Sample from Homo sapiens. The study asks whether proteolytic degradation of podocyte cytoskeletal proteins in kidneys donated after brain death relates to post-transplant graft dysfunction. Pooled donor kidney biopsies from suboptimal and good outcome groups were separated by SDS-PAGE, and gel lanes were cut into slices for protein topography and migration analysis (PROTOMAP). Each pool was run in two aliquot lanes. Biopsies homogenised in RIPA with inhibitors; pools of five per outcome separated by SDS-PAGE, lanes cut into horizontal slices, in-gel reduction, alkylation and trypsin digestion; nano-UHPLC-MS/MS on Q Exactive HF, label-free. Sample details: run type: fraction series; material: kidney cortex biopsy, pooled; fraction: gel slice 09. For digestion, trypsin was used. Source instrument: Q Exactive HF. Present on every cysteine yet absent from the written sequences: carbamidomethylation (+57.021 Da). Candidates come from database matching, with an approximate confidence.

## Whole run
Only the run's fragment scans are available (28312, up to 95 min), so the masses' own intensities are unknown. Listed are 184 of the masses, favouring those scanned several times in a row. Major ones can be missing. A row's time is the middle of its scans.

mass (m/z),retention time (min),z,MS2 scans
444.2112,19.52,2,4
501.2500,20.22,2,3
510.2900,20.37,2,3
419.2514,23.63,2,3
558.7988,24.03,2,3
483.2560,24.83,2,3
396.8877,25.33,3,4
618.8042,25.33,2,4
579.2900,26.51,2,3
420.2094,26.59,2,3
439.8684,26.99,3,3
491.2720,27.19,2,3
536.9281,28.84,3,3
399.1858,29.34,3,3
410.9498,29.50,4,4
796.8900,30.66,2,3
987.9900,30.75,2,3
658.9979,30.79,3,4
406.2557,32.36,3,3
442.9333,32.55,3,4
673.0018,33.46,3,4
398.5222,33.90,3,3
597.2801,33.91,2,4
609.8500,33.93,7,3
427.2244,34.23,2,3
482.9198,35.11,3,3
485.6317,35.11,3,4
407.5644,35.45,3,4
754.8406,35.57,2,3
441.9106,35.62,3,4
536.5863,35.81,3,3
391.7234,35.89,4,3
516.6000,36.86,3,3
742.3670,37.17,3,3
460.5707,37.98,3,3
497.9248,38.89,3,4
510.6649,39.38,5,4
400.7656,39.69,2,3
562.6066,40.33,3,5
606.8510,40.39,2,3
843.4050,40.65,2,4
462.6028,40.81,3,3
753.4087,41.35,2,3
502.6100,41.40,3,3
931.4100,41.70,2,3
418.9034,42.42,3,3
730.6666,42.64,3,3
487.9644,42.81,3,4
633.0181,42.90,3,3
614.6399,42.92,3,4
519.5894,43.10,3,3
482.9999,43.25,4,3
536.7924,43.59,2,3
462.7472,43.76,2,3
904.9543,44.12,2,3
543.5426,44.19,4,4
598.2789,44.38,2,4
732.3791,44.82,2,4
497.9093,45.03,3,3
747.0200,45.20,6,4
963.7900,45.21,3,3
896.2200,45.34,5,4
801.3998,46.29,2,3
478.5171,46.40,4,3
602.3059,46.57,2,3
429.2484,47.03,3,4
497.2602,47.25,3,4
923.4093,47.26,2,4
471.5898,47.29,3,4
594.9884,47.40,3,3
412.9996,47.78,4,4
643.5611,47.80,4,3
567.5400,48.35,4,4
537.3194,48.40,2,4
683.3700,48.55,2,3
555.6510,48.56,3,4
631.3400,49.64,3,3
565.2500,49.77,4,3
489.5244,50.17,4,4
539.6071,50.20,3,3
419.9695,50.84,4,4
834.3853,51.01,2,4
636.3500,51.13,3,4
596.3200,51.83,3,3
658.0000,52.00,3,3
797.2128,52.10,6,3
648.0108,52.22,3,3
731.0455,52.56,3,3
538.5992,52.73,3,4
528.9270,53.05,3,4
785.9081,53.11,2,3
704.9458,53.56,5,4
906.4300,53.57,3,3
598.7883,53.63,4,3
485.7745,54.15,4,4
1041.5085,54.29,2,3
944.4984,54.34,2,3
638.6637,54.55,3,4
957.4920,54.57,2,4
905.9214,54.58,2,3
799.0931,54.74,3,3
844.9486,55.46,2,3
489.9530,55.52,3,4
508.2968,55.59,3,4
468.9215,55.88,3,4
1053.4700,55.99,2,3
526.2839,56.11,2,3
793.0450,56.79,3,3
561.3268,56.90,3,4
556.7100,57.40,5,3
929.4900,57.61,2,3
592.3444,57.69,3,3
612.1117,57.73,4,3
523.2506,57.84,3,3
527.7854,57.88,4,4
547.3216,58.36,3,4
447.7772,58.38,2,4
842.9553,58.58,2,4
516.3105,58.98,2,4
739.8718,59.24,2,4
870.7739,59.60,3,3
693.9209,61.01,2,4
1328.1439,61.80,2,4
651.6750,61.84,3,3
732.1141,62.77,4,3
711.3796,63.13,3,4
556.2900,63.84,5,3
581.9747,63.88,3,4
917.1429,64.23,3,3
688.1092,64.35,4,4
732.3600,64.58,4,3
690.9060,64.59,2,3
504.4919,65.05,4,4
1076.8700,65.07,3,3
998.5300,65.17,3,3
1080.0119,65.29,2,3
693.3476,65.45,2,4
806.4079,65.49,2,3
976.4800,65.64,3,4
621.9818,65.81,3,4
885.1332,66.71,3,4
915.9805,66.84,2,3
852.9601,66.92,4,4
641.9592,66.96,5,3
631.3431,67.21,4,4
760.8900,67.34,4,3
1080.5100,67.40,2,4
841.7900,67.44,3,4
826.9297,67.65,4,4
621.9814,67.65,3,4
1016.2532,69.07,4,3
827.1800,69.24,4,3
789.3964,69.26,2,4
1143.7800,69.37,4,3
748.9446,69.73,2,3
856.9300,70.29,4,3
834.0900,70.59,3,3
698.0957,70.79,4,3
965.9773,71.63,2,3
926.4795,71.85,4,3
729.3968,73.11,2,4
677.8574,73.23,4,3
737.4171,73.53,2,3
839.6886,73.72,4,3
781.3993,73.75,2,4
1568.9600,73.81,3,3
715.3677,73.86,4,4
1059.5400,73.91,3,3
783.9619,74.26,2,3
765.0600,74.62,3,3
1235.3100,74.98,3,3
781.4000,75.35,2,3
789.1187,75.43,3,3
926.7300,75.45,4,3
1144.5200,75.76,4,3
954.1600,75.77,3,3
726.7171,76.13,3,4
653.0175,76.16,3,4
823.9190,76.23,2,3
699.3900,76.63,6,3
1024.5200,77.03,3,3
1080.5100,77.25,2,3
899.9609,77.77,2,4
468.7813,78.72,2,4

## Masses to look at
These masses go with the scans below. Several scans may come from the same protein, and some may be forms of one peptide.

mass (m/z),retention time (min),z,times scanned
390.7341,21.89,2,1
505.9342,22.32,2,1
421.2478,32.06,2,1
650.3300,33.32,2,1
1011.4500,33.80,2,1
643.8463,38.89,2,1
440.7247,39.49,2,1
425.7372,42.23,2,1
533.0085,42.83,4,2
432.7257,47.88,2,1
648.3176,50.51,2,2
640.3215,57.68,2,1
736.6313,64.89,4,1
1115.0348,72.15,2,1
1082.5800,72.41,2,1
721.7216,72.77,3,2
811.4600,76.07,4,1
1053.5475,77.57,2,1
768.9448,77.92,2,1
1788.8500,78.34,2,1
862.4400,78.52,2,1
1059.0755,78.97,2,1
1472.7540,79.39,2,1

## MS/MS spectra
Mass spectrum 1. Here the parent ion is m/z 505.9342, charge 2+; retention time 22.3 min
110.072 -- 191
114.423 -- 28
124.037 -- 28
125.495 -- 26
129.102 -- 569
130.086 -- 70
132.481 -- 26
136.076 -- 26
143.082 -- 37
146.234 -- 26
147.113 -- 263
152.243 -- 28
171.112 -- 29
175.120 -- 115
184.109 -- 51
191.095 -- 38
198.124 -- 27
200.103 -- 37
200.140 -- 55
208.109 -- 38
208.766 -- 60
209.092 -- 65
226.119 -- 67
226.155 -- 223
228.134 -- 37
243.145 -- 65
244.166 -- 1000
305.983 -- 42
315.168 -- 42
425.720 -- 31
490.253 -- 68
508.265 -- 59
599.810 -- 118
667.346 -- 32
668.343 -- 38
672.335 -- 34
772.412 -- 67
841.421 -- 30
Rank 1: unassigned

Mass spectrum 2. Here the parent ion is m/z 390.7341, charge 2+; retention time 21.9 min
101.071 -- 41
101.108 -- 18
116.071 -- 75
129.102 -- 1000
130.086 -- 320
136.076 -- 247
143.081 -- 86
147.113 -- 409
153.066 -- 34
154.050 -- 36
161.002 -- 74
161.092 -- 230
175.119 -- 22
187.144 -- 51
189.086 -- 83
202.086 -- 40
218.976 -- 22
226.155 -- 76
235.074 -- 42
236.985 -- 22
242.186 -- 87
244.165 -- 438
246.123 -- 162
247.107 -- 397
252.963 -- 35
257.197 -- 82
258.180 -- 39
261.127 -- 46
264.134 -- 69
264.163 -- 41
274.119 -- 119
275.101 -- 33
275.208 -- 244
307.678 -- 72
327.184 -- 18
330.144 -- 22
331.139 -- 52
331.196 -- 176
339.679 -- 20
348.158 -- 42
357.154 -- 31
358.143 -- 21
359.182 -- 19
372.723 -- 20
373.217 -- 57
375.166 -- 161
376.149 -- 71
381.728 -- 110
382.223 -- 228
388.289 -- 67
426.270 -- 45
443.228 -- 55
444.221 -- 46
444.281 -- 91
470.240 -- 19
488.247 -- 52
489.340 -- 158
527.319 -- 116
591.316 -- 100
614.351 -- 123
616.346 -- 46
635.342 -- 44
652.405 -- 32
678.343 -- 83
Rank 1: SFGTLKK (0.95)
Source protein: Putative N-acetylated-alpha-linked acidic dipeptidase (FOLH1B, Q9HBA9) (or a close relative)
Peak labels: Imm-K (101.108), y(1)-H2O (129.102), y(1)-NH3 (130.086), y(1) (147.113), y(2)-H2O (257.197), y(2)-NH3 (258.180), a(3) (264.134), b(3)-H2O (274.119), y(2) (275.208), b(4)-H2O (375.166), precursor-H2O²⁺ (381.728), precursor-NH3²⁺ (382.223), y(3) (388.289), b(5)-H2O (488.247), y(4) (489.340), b(6)-H2O (616.346)

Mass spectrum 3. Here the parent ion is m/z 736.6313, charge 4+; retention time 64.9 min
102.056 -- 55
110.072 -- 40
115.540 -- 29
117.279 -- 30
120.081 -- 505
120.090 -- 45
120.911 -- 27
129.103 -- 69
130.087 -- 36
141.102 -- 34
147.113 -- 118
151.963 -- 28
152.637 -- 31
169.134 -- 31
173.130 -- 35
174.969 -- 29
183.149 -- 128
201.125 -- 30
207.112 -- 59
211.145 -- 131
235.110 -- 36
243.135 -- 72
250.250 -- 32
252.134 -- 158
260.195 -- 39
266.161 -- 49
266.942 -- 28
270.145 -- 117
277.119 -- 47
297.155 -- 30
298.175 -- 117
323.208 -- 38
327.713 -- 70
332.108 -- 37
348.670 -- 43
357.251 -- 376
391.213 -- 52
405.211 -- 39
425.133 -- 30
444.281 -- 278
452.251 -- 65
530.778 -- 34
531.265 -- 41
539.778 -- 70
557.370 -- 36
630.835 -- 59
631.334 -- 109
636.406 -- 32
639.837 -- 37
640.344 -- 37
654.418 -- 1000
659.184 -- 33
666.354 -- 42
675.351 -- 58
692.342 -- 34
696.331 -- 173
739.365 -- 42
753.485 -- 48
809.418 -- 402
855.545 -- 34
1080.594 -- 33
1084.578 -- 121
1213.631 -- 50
Rank 1: HKSDVEIPATVTAFSFEDDTVPLSPLK (0.99)
Source protein: Gamma-adducin (ADD3, Q9UEY8)
Peak labels: Imm-E (102.056), Imm-H (110.072), Imm-F (120.081), y(1)-H2O (129.103), y(1)-NH3 (130.087), y(1) (147.113), internal TV-CO (173.130), internal IP-CO (183.149), internal TV (201.125), internal IP (211.145), internal EI (243.135), internal PAT-H2O (252.134), y(2) (260.195), b(2) (266.161), internal PAT (270.145), internal FE (277.119), internal TVP (298.175), y(6)²⁺ (327.713), internal DDT (332.108), b(6)²⁺ (348.670), y(3) (357.251), b(7)²⁺ (405.211), y(4) (444.281), b(10)-H2O²⁺ (530.778), b(10)-NH3²⁺ (531.265), b(10)²⁺ (539.778), y(5) (557.370), b(12)-H2O²⁺ (630.835), y(6)-H2O (636.406), b(12)²⁺ (639.837), b(12)²⁺+i (640.344), y(6) (654.418), b(13)-H2O²⁺ (666.354), b(13)²⁺ (675.351), b(6) (696.331), y(7) (753.485), b(7) (809.418), y(10) (1084.578), y(11) (1213.631)

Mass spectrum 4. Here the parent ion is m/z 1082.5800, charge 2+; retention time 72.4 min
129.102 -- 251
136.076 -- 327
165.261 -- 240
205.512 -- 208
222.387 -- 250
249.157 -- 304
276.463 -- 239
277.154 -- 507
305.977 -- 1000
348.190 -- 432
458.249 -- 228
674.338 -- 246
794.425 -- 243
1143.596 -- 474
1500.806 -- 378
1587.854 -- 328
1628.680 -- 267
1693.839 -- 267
Rank 1: YLAVESPFLKEVLSEPWR picked at isotope +1 (0.90)
Source protein: Carnitine O-palmitoyltransferase 1, liver isoform (CPT1A, P50416)
Peak labels: Imm-Y (136.076), a(2) (249.157), b(2) (277.154), b(3) (348.190), y(3) (458.249), y(5) (674.338), y(13)²⁺ (794.425), y(9) (1143.596), y(12) (1500.806), y(13) (1587.854)

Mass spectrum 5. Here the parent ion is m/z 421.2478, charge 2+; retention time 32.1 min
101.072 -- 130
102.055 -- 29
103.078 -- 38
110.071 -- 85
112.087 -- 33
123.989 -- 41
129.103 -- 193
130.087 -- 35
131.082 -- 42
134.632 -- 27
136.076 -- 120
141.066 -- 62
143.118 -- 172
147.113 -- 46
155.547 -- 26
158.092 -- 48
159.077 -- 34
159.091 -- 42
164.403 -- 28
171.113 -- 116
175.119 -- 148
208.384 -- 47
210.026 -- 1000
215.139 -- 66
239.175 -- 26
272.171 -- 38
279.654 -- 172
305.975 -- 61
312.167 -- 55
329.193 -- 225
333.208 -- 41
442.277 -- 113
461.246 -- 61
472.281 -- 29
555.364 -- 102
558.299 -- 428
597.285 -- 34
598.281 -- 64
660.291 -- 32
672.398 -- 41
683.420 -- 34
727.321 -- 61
Rank 1: TGQLLPGR (0.95)
Source protein: Carotenoid-cleaving dioxygenase, mitochondrial (BCO2, Q9BYV7)
Peak labels: Imm-Q (101.072), Imm-R-NH3 (112.087), a(2) (131.082), b(2)-H2O (141.066), y(1)-NH3 (158.092), b(2) (159.077), y(1) (175.119), y(3)-NH3 (312.167), y(3) (329.193), y(4) (442.277), y(5) (555.364), y(6) (683.420)

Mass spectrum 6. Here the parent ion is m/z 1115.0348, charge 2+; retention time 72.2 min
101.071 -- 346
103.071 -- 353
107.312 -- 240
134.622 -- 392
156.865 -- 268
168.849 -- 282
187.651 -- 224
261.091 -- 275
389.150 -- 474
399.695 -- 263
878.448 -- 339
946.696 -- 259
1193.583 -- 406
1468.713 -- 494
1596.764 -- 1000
Rank 1: MEQMLGAFQSDLSSISSEIR (0.90)
Source protein: Vacuolar protein sorting-associated protein 52 homolog (VPS52, Q8N1B4)
Peak labels: Imm-Q (101.071), b(2) (261.091), b(3) (389.150), y(8) (878.448), y(11) (1193.583), y(13) (1468.713), y(15) (1596.764)

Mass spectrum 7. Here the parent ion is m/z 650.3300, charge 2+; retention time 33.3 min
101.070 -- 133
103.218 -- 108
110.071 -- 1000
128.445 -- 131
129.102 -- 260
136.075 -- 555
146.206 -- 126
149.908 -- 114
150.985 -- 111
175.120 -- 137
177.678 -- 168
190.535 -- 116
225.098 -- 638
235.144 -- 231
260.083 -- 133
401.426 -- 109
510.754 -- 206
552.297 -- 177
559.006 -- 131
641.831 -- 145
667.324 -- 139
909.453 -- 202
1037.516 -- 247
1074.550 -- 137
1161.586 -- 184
Rank 1: YVQNKDVFMR (0.99)
Source protein: Cullin-5 (CUL5, Q93034)
Peak labels: Imm-Q (101.070), Imm-Y (136.075), y(1) (175.120), a(2) (235.144), y(8)-NH3²⁺ (510.754), y(4) (552.297), y(5) (667.324), y(7) (909.453), y(8) (1037.516)

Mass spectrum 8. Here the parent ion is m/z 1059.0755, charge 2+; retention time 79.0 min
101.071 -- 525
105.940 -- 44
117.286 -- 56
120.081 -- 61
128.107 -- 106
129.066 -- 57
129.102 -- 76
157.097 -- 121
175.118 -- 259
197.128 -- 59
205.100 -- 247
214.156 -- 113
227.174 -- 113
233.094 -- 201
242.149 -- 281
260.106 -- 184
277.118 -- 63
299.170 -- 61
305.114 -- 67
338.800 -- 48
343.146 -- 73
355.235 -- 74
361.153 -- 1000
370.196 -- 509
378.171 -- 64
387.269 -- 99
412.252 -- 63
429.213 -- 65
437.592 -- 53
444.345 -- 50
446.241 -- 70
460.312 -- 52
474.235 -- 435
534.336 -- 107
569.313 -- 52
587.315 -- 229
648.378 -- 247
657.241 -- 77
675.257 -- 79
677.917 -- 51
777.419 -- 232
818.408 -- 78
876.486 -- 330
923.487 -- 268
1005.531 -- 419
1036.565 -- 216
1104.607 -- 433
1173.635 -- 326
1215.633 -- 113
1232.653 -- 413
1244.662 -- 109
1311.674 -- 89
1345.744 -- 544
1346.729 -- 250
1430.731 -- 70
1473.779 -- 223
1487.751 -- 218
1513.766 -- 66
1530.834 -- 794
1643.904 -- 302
Rank 1: TMQLLGQLQVEVENFVLR (0.99)
Source protein: Vacuolar protein sorting-associated protein 52 homolog (VPS52, Q8N1B4)
Peak labels: Imm-Q (101.071), Imm-F (120.081), y(1) (175.118), a(2) (205.100), internal QL-CO (214.156), internal LL (227.174), b(2) (233.094), internal QL (242.149), internal MQ (260.106), internal LGQ (299.170), b(3)-H2O (343.146), internal QLL (355.235), b(3) (361.153), y(3) (387.269), internal QLLG (412.252), a(4) (446.241), b(4) (474.235), y(4) (534.336), b(5)-H2O (569.313), b(5) (587.315), y(5) (648.378), y(6) (777.419), y(7) (876.486), y(8) (1005.531), y(9) (1104.607), y(10)-NH3 (1215.633), y(10) (1232.653), y(11) (1345.744), y(12) (1473.779), y(13)-NH3 (1513.766), y(13) (1530.834), y(14) (1643.904)

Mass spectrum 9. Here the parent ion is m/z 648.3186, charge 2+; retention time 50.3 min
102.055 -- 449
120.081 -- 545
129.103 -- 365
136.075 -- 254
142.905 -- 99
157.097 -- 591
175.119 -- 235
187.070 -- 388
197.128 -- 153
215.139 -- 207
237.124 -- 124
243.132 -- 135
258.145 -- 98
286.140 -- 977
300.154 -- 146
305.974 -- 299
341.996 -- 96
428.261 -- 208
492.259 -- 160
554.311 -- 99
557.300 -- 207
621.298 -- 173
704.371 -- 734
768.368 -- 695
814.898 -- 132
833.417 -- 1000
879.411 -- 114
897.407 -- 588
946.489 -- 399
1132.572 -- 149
Rank 1: VGEIEFEGLM[+15.9949]R (0.99)
Source protein: Gamma-adducin (ADD3, Q9UEY8)
Peak labels: Imm-E (102.055), Imm-F (120.081), a(2) (129.103), b(2) (157.097), y(1) (175.119), internal GE (187.070), internal EI-CO (215.139), internal EI (243.132), a(3) (258.145), b(3) (286.140), internal GEI (300.154), y(4)-CH4SO (428.261), y(4) (492.259), y(5)-CH4SO (557.300), y(5) (621.298), y(6)-CH4SO (704.371), y(6) (768.368), y(7)-CH4SO (833.417), y(7)-H2O (879.411), y(7) (897.407)

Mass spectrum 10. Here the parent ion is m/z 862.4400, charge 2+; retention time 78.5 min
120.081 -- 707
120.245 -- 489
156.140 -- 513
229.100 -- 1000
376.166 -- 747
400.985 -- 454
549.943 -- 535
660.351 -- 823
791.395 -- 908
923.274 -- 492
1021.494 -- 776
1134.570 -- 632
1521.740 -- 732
Rank 1: LTPMFLMVMPGMISR (0.90)
Source protein: Sodium/glucose cotransporter 2 (SLC5A2, P31639)
Peak labels: Imm-F (120.081), internal PM (229.100), internal PMF (376.166), y(6) (660.351), y(7) (791.395), y(9) (1021.494), y(10) (1134.570)

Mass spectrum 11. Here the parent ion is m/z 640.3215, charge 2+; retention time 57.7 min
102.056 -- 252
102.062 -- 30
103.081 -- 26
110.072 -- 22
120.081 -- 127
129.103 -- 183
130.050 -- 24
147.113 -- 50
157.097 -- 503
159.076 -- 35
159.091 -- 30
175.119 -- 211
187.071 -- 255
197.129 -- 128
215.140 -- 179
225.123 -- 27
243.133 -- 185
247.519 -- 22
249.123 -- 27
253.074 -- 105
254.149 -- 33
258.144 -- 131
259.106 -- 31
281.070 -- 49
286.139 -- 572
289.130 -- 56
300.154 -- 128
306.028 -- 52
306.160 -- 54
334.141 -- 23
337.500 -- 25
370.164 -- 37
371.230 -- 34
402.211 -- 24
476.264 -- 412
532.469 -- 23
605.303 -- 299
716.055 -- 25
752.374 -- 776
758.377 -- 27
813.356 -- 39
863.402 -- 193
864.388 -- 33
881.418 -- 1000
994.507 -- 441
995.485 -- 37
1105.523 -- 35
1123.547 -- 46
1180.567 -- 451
Against scan 9, this peptide measures about 15.99 Da lighter. The peaks in common include scan 9's b(2), b(3) and y(1). Moved by the same mass: scan 9's y(4) to 476.264, y(5) to 605.303, y(6) to 752.374, y(7) to 881.418.
Rank 1: VGEIEFEGLMR (0.99)
Source protein: Gamma-adducin (ADD3, Q9UEY8)
Peak labels: Imm-E (102.056), Imm-F (120.081), a(2) (129.103), b(2) (157.097), internal GE-CO (159.076), y(1) (175.119), internal GE (187.071), internal EI-CO (215.140), internal EI-H2O (225.123), internal EI (243.133), a(3) (258.144), b(3) (286.139), y(2)-NH3 (289.130), internal GEI (300.154), y(2) (306.160), internal FEG (334.141), y(4) (476.264), y(5) (605.303), y(6) (752.374), y(7)-H2O (863.402), y(7)-NH3 (864.388), y(7) (881.418), y(8) (994.507), b(10) (1105.523), y(9) (1123.547), y(10) (1180.567)

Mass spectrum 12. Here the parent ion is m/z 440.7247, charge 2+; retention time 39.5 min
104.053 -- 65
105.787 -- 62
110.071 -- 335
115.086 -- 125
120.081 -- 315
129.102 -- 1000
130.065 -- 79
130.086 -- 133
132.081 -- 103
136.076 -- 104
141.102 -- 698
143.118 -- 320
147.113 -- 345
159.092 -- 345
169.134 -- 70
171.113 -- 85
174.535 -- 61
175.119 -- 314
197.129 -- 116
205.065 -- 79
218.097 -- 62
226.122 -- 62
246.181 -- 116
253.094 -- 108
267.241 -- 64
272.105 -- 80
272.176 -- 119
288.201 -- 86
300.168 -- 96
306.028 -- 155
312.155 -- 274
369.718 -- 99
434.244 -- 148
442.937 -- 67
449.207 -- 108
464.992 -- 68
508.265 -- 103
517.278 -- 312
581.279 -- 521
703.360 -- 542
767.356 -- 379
Rank 1: IWM[+15.9949]GMVK (0.95)
Source protein: Carnitine O-palmitoyltransferase 1, liver isoform (CPT1A, P50416)
Peak labels: Imm-M (104.053), y(1)-H2O (129.102), y(1)-NH3 (130.086), y(1) (147.113), Imm-W (159.092), y(2) (246.181), a(2) (272.176), b(2) (300.168), y(4) (434.244), y(5)-CH4SO (517.278), y(5) (581.279), y(6)-CH4SO (703.360), y(6) (767.356)

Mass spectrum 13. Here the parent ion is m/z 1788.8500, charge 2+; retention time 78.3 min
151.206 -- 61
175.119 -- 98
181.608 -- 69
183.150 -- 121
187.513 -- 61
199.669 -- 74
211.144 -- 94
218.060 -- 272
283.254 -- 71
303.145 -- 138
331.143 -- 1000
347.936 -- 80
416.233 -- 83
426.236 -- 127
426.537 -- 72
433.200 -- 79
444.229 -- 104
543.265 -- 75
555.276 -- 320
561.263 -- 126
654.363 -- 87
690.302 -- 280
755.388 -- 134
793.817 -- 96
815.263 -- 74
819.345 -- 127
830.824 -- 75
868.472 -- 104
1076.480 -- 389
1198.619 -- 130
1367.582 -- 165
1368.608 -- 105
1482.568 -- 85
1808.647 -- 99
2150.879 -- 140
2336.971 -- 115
Rank 1: CGILPISQESLLLGDVAYYDYQGSLEEQEER picked at isotope +2 (0.90)
Source protein: Gamma-adducin (ADD3, Q9UEY8)
Peak labels: y(1) (175.119), internal LP-CO (183.150), internal LP (211.144), b(2) (218.060), a(3) (303.145), b(3) (331.143), a(4) (416.233), internal PISQ (426.236), y(3) (433.200), b(4) (444.229), internal PISQE (555.276), y(4) (561.263), b(6) (654.363), y(5) (690.302), y(6) (819.345), y(9) (1076.480), b(11) (1198.619), y(11) (1367.582), y(18) (2150.879)

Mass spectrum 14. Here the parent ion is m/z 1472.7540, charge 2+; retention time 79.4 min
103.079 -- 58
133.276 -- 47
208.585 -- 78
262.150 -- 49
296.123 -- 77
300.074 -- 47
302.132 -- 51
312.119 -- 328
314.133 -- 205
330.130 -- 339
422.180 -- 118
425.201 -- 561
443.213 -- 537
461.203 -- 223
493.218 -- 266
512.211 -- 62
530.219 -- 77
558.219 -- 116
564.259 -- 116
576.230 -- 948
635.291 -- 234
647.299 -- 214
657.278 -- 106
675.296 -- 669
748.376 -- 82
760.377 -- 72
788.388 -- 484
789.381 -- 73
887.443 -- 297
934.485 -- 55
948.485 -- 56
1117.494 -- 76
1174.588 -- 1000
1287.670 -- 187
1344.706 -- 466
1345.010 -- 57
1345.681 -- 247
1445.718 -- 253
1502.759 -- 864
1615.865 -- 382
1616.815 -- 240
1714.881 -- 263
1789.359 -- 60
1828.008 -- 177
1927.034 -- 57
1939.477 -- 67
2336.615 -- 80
Rank 1: [+42.0106]-ADTLPSEFDVIVIGTGLPESIIAAACSR (0.99)
Source protein: Rab proteins geranylgeranyltransferase component A 1 (CHM, P24386)
Peak labels: y(2) (262.150), internal PSE-H2O (296.123), a(3) (302.132), b(3)-H2O (312.119), internal PSE (314.133), b(3) (330.130), y(3) (422.180), b(4)-H2O (425.201), b(4) (443.213), internal PSEF (461.203), y(4) (493.218), y(5) (564.259), internal PSEFD (576.230), y(6) (635.291), internal PSEFDV (675.296), y(7) (748.376), y(9) (948.485), b(10) (1117.494), y(11) (1174.588), y(12) (1287.670), y(13) (1344.706), y(14) (1445.718), y(15) (1502.759), y(16) (1615.865), y(18) (1828.008), y(19) (1927.034)

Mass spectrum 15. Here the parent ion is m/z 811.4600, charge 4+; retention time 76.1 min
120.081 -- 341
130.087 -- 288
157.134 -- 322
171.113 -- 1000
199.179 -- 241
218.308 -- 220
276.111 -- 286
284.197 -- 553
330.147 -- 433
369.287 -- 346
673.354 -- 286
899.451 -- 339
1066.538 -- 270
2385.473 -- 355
Rank 1: VAIGIIVGHIQASVPASSPVMEQVLLSLVEGK picked at isotope +1 (0.50) / VAIGIIVGHIQASVPASSPVMEQ[+0.9840]VLLSLVEGK (0.05) / VAIGIIVGHIQ[+0.9840]ASVPASSPVMEQVLLSLVEGK (0.05)
Source protein: NCK-interacting protein with SH3 domain (NCKIPSD, Q9NZQ3), if the peptide is right
Peak labels (best match): y(1)-NH3 (130.087), b(2) (171.113), b(3) (284.197)

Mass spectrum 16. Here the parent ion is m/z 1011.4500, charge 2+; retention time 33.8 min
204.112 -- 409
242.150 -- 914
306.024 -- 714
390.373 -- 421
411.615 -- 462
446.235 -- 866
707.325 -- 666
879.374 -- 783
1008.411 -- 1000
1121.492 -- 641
Rank 1: IQEDATENIEGDSSSPSSR (0.90)
Source protein: V-type proton ATPase 116 kDa subunit a 4 (ATP6V0A4, Q9HBG4)
Peak labels: b(2) (242.150), y(4) (446.235), y(7) (707.325), y(9) (879.374), y(10) (1008.411), y(11) (1121.492)

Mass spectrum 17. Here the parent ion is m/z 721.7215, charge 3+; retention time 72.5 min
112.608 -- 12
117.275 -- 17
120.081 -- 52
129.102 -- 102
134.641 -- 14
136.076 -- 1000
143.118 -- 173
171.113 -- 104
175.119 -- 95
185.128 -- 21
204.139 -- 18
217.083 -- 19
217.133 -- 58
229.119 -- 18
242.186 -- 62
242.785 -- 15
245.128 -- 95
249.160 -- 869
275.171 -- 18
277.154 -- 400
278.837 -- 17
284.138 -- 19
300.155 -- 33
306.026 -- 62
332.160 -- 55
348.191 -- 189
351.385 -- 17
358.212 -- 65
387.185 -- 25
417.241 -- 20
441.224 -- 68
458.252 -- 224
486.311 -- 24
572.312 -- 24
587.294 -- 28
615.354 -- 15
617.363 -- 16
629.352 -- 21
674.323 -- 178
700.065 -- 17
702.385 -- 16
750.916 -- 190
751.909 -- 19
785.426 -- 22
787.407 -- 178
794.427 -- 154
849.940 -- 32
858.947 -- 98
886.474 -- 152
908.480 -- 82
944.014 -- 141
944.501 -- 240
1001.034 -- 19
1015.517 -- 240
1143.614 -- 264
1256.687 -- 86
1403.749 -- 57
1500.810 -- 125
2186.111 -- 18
Rank 1: YLAVESPFLKEVLSEPWR (0.99)
Source protein: Carnitine O-palmitoyltransferase 1, liver isoform (CPT1A, P50416)
Peak labels: Imm-F (120.081), Imm-Y (136.076), internal AV-CO (143.118), internal AV (171.113), y(1) (175.119), internal LA (185.128), internal ES (217.083), internal PF-CO (217.133), internal VE (229.119), internal LK (242.186), internal PF (245.128), a(2) (249.160), b(2) (277.154), internal PW (284.138), internal AVE (300.155), internal SPF (332.160), b(3) (348.191), internal PFL (358.212), internal AVES (387.185), y(3)-NH3 (441.224), y(3) (458.252), y(9)²⁺ (572.312), y(4) (587.294), y(5) (674.323), y(11)²⁺ (702.385), y(12)²⁺ (750.916), y(13)-H2O²⁺ (785.426), y(6) (787.407), y(13)²⁺ (794.427), y(14)-H2O²⁺ (849.940), y(14)²⁺ (858.947), y(7) (886.474), y(15)²⁺ (908.480), y(16)²⁺ (944.014), y(8) (1015.517), y(9) (1143.614), y(10) (1256.687), y(11) (1403.749), y(12) (1500.810)

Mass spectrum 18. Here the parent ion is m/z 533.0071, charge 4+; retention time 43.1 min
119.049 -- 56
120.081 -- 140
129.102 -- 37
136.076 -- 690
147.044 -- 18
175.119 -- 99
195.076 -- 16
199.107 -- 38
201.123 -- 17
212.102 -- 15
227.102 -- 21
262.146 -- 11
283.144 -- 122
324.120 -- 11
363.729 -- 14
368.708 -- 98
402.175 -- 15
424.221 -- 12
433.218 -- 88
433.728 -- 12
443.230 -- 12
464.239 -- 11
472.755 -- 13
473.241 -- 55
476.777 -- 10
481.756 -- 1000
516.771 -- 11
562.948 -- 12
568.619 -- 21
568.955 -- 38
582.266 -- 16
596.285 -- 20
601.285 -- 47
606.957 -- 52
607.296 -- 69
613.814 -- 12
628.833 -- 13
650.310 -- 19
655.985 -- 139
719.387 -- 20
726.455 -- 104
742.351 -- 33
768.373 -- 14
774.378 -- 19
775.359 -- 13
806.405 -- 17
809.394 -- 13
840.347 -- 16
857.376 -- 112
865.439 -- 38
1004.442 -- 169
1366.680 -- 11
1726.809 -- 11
Rank 1: YFDRINENDPEYIRER (0.99)
Source protein: Gamma-adducin (ADD3, Q9UEY8)
Peak labels: Imm-F (120.081), Imm-Y (136.076), y(1) (175.119), internal PE-CO (199.107), internal PE (227.102), a(2) (283.144), y(5)²⁺ (368.708), y(6)-H2O²⁺ (424.221), y(7)-H2O²⁺ (472.755), y(7)-NH3²⁺ (473.241), y(7)²⁺ (481.756), y(13)³⁺ (568.619), y(13)³⁺+i (568.955), b(4) (582.266), y(9)²⁺ (596.285), y(14)³⁺ (606.957), y(14)³⁺+i (607.296), y(15)³⁺ (655.985), y(5)-NH3 (719.387), y(12)²⁺ (774.378), b(6) (809.394)

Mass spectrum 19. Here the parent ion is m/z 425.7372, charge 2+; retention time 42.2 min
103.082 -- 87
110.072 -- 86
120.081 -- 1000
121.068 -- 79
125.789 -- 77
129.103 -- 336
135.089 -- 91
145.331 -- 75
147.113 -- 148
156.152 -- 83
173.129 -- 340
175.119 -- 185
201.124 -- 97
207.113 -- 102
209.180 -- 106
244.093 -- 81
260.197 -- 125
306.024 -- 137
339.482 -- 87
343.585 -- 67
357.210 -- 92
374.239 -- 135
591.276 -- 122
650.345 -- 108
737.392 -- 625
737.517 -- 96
Rank 1: ISFENLK (0.99)
Source protein: Cullin-5 (CUL5, Q93034)
Peak labels: Imm-F (120.081), y(1)-H2O (129.103), y(1) (147.113), a(2) (173.129), b(2) (201.124), internal EN (244.093), y(2) (260.197), y(3)-NH3 (357.210), y(3) (374.239), b(5) (591.276), y(5) (650.345), y(6) (737.392)

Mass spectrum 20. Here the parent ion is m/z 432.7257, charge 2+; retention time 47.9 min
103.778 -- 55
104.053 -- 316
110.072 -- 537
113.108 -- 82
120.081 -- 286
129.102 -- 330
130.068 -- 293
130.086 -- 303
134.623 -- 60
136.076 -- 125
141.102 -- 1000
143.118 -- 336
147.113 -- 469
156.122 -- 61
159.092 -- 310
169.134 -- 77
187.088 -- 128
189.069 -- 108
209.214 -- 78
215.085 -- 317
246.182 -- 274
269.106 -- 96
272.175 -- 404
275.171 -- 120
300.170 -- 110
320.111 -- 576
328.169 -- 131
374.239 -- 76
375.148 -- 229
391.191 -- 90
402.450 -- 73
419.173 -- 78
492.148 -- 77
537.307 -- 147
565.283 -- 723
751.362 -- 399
Against scan 12, this peptide measures about 16.00 Da lighter. Recurring here: scan 12's b(2), y(1) and y(2). Moved by the same mass: that scan's y(5) to 565.283, y(6) to 751.362.
Rank 1: IWMGMVK (0.95)
Source protein: Carnitine O-palmitoyltransferase 1, liver isoform (CPT1A, P50416)
Peak labels: Imm-M (104.053), y(1)-H2O (129.102), y(1)-NH3 (130.086), y(1) (147.113), Imm-W (159.092), y(2) (246.182), a(2) (272.175), b(2) (300.170), internal MGM (320.111), internal WMG (375.148), y(5) (565.283), y(6) (751.362)

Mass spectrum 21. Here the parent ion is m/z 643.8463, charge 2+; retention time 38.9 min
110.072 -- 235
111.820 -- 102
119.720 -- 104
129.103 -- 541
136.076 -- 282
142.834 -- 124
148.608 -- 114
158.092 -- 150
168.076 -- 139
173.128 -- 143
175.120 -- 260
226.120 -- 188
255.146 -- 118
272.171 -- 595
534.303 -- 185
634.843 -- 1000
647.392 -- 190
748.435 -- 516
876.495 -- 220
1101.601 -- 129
Rank 1: QGPQQTLYVPR (0.99)
Source protein: Beta-galactosidase-1-like protein (GLB1L, Q6UWU2)
Peak labels: Imm-Y (136.076), a(2) (158.092), b(2)-H2O (168.076), y(1) (175.120), internal PQ (226.120), a(3) (255.146), y(2) (272.171), y(4) (534.303), precursor-H2O²⁺ (634.843), y(5) (647.392), y(6) (748.435), y(7) (876.495), y(9) (1101.601)

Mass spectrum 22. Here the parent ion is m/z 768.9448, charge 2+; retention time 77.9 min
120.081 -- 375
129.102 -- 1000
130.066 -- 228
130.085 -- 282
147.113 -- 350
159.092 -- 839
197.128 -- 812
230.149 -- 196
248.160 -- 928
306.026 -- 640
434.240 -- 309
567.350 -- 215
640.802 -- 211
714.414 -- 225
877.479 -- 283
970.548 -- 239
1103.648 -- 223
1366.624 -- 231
Rank 1: [+26.0157]-LGLKEFYILWTK (0.80)
Source protein: Calpain-2 catalytic subunit (CAPN2, P17655), if the peptide is right
Peak labels: Imm-F (120.081), y(1)-H2O (129.102), y(1)-NH3 (130.085), y(1) (147.113), Imm-W (159.092), b(2) (197.128), y(2)-H2O (230.149), y(2) (248.160), y(3) (434.240), b(5) (567.350), b(6) (714.414), b(7) (877.479), y(7) (970.548), b(9) (1103.648)

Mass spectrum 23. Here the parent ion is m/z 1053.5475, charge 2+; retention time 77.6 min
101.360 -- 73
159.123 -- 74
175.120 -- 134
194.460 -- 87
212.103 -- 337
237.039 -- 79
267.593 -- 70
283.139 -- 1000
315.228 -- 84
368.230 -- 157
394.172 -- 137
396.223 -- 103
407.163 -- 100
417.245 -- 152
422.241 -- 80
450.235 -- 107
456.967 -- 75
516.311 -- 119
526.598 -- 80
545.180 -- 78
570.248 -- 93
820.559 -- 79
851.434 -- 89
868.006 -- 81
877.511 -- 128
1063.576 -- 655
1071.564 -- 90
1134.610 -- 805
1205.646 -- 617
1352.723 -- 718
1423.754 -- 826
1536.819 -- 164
Rank 1: SAEPNALAFAAGETFLVLER (0.99)
Source protein: NCK-interacting protein with SH3 domain (NCKIPSD, Q9NZQ3)
Peak labels: y(1) (175.120), internal PN (212.103), internal PNA (283.139), internal PNAL (396.223), y(3) (417.245), y(4) (516.311), b(6) (570.248), y(7) (877.511), y(9) (1063.576), y(10) (1134.610), y(11) (1205.646), y(12) (1352.723), y(13) (1423.754), y(14) (1536.819)

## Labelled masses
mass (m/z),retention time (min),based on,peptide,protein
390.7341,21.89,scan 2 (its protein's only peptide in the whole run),SFGTLKK,FOLH1B (or a close relative) (rests on one peptide)
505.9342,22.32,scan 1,unknown,-
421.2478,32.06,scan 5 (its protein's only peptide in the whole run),TGQLLPGR,BCO2 (rests on one peptide)
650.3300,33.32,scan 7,YVQNKDVFMR,CUL5
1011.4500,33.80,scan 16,IQEDATENIEGDSSSPSSR,ATP6V0A4
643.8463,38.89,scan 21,QGPQQTLYVPR,GLB1L
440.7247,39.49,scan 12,IWM[+15.9949]GMVK,CPT1A
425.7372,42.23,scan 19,ISFENLK,CUL5
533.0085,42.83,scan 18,YFDRINENDPEYIRER,ADD3
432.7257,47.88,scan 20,IWMGMVK,CPT1A
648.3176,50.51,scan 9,VGEIEFEGLM[+15.9949]R,ADD3
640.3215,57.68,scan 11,VGEIEFEGLMR,ADD3
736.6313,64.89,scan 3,HKSDVEIPATVTAFSFEDDTVPLSPLK,ADD3
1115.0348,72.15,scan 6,MEQMLGAFQSDLSSISSEIR,VPS52
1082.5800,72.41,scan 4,YLAVESPFLKEVLSEPWR picked at isotope +1,CPT1A
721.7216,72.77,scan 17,YLAVESPFLKEVLSEPWR,CPT1A
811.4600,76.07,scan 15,VAIGIIVGHIQASVPASSPVMEQVLLSLVEGK picked at isotope +1 (only a guess),"NCKIPSD, if the peptide is right"
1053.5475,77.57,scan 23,SAEPNALAFAAGETFLVLER,NCKIPSD
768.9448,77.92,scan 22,[+26.0157]-LGLKEFYILWTK (uncertain),"CAPN2, if the peptide is right"
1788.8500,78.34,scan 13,CGILPISQESLLLGDVAYYDYQGSLEEQEER picked at isotope +2,ADD3
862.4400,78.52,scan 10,LTPMFLMVMPGMISR,SLC5A2
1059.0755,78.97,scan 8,TMQLLGQLQVEVENFVLR,VPS52
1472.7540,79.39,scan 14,[+42.0106]-ADTLPSEFDVIVIGTGLPESIIAAACSR,CHM

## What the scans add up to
- Scans 3, 9, 11, 13 and 18: 4 peptides of Gamma-adducin (ADD3, Q9UEY8). These scans cover residues 24-39, 245-275, 366-376 and 400-426 of its 706 residues.
- Scans 4, 12, 17 and 20: 2 peptides of Carnitine O-palmitoyltransferase 1, liver isoform (CPT1A, P50416). These scans cover residues 149-155 and 666-683 of its 773 residues.
- Scans 6 and 8: 2 peptides of Vacuolar protein sorting-associated protein 52 homolog (VPS52, Q8N1B4). These scans cover residues 126-145 and 532-549 of its 723 residues.
- Scans 7 and 19: 2 peptides of Cullin-5 (CUL5, Q93034). These scans cover residues 443-452 and 614-620 of its 780 residues.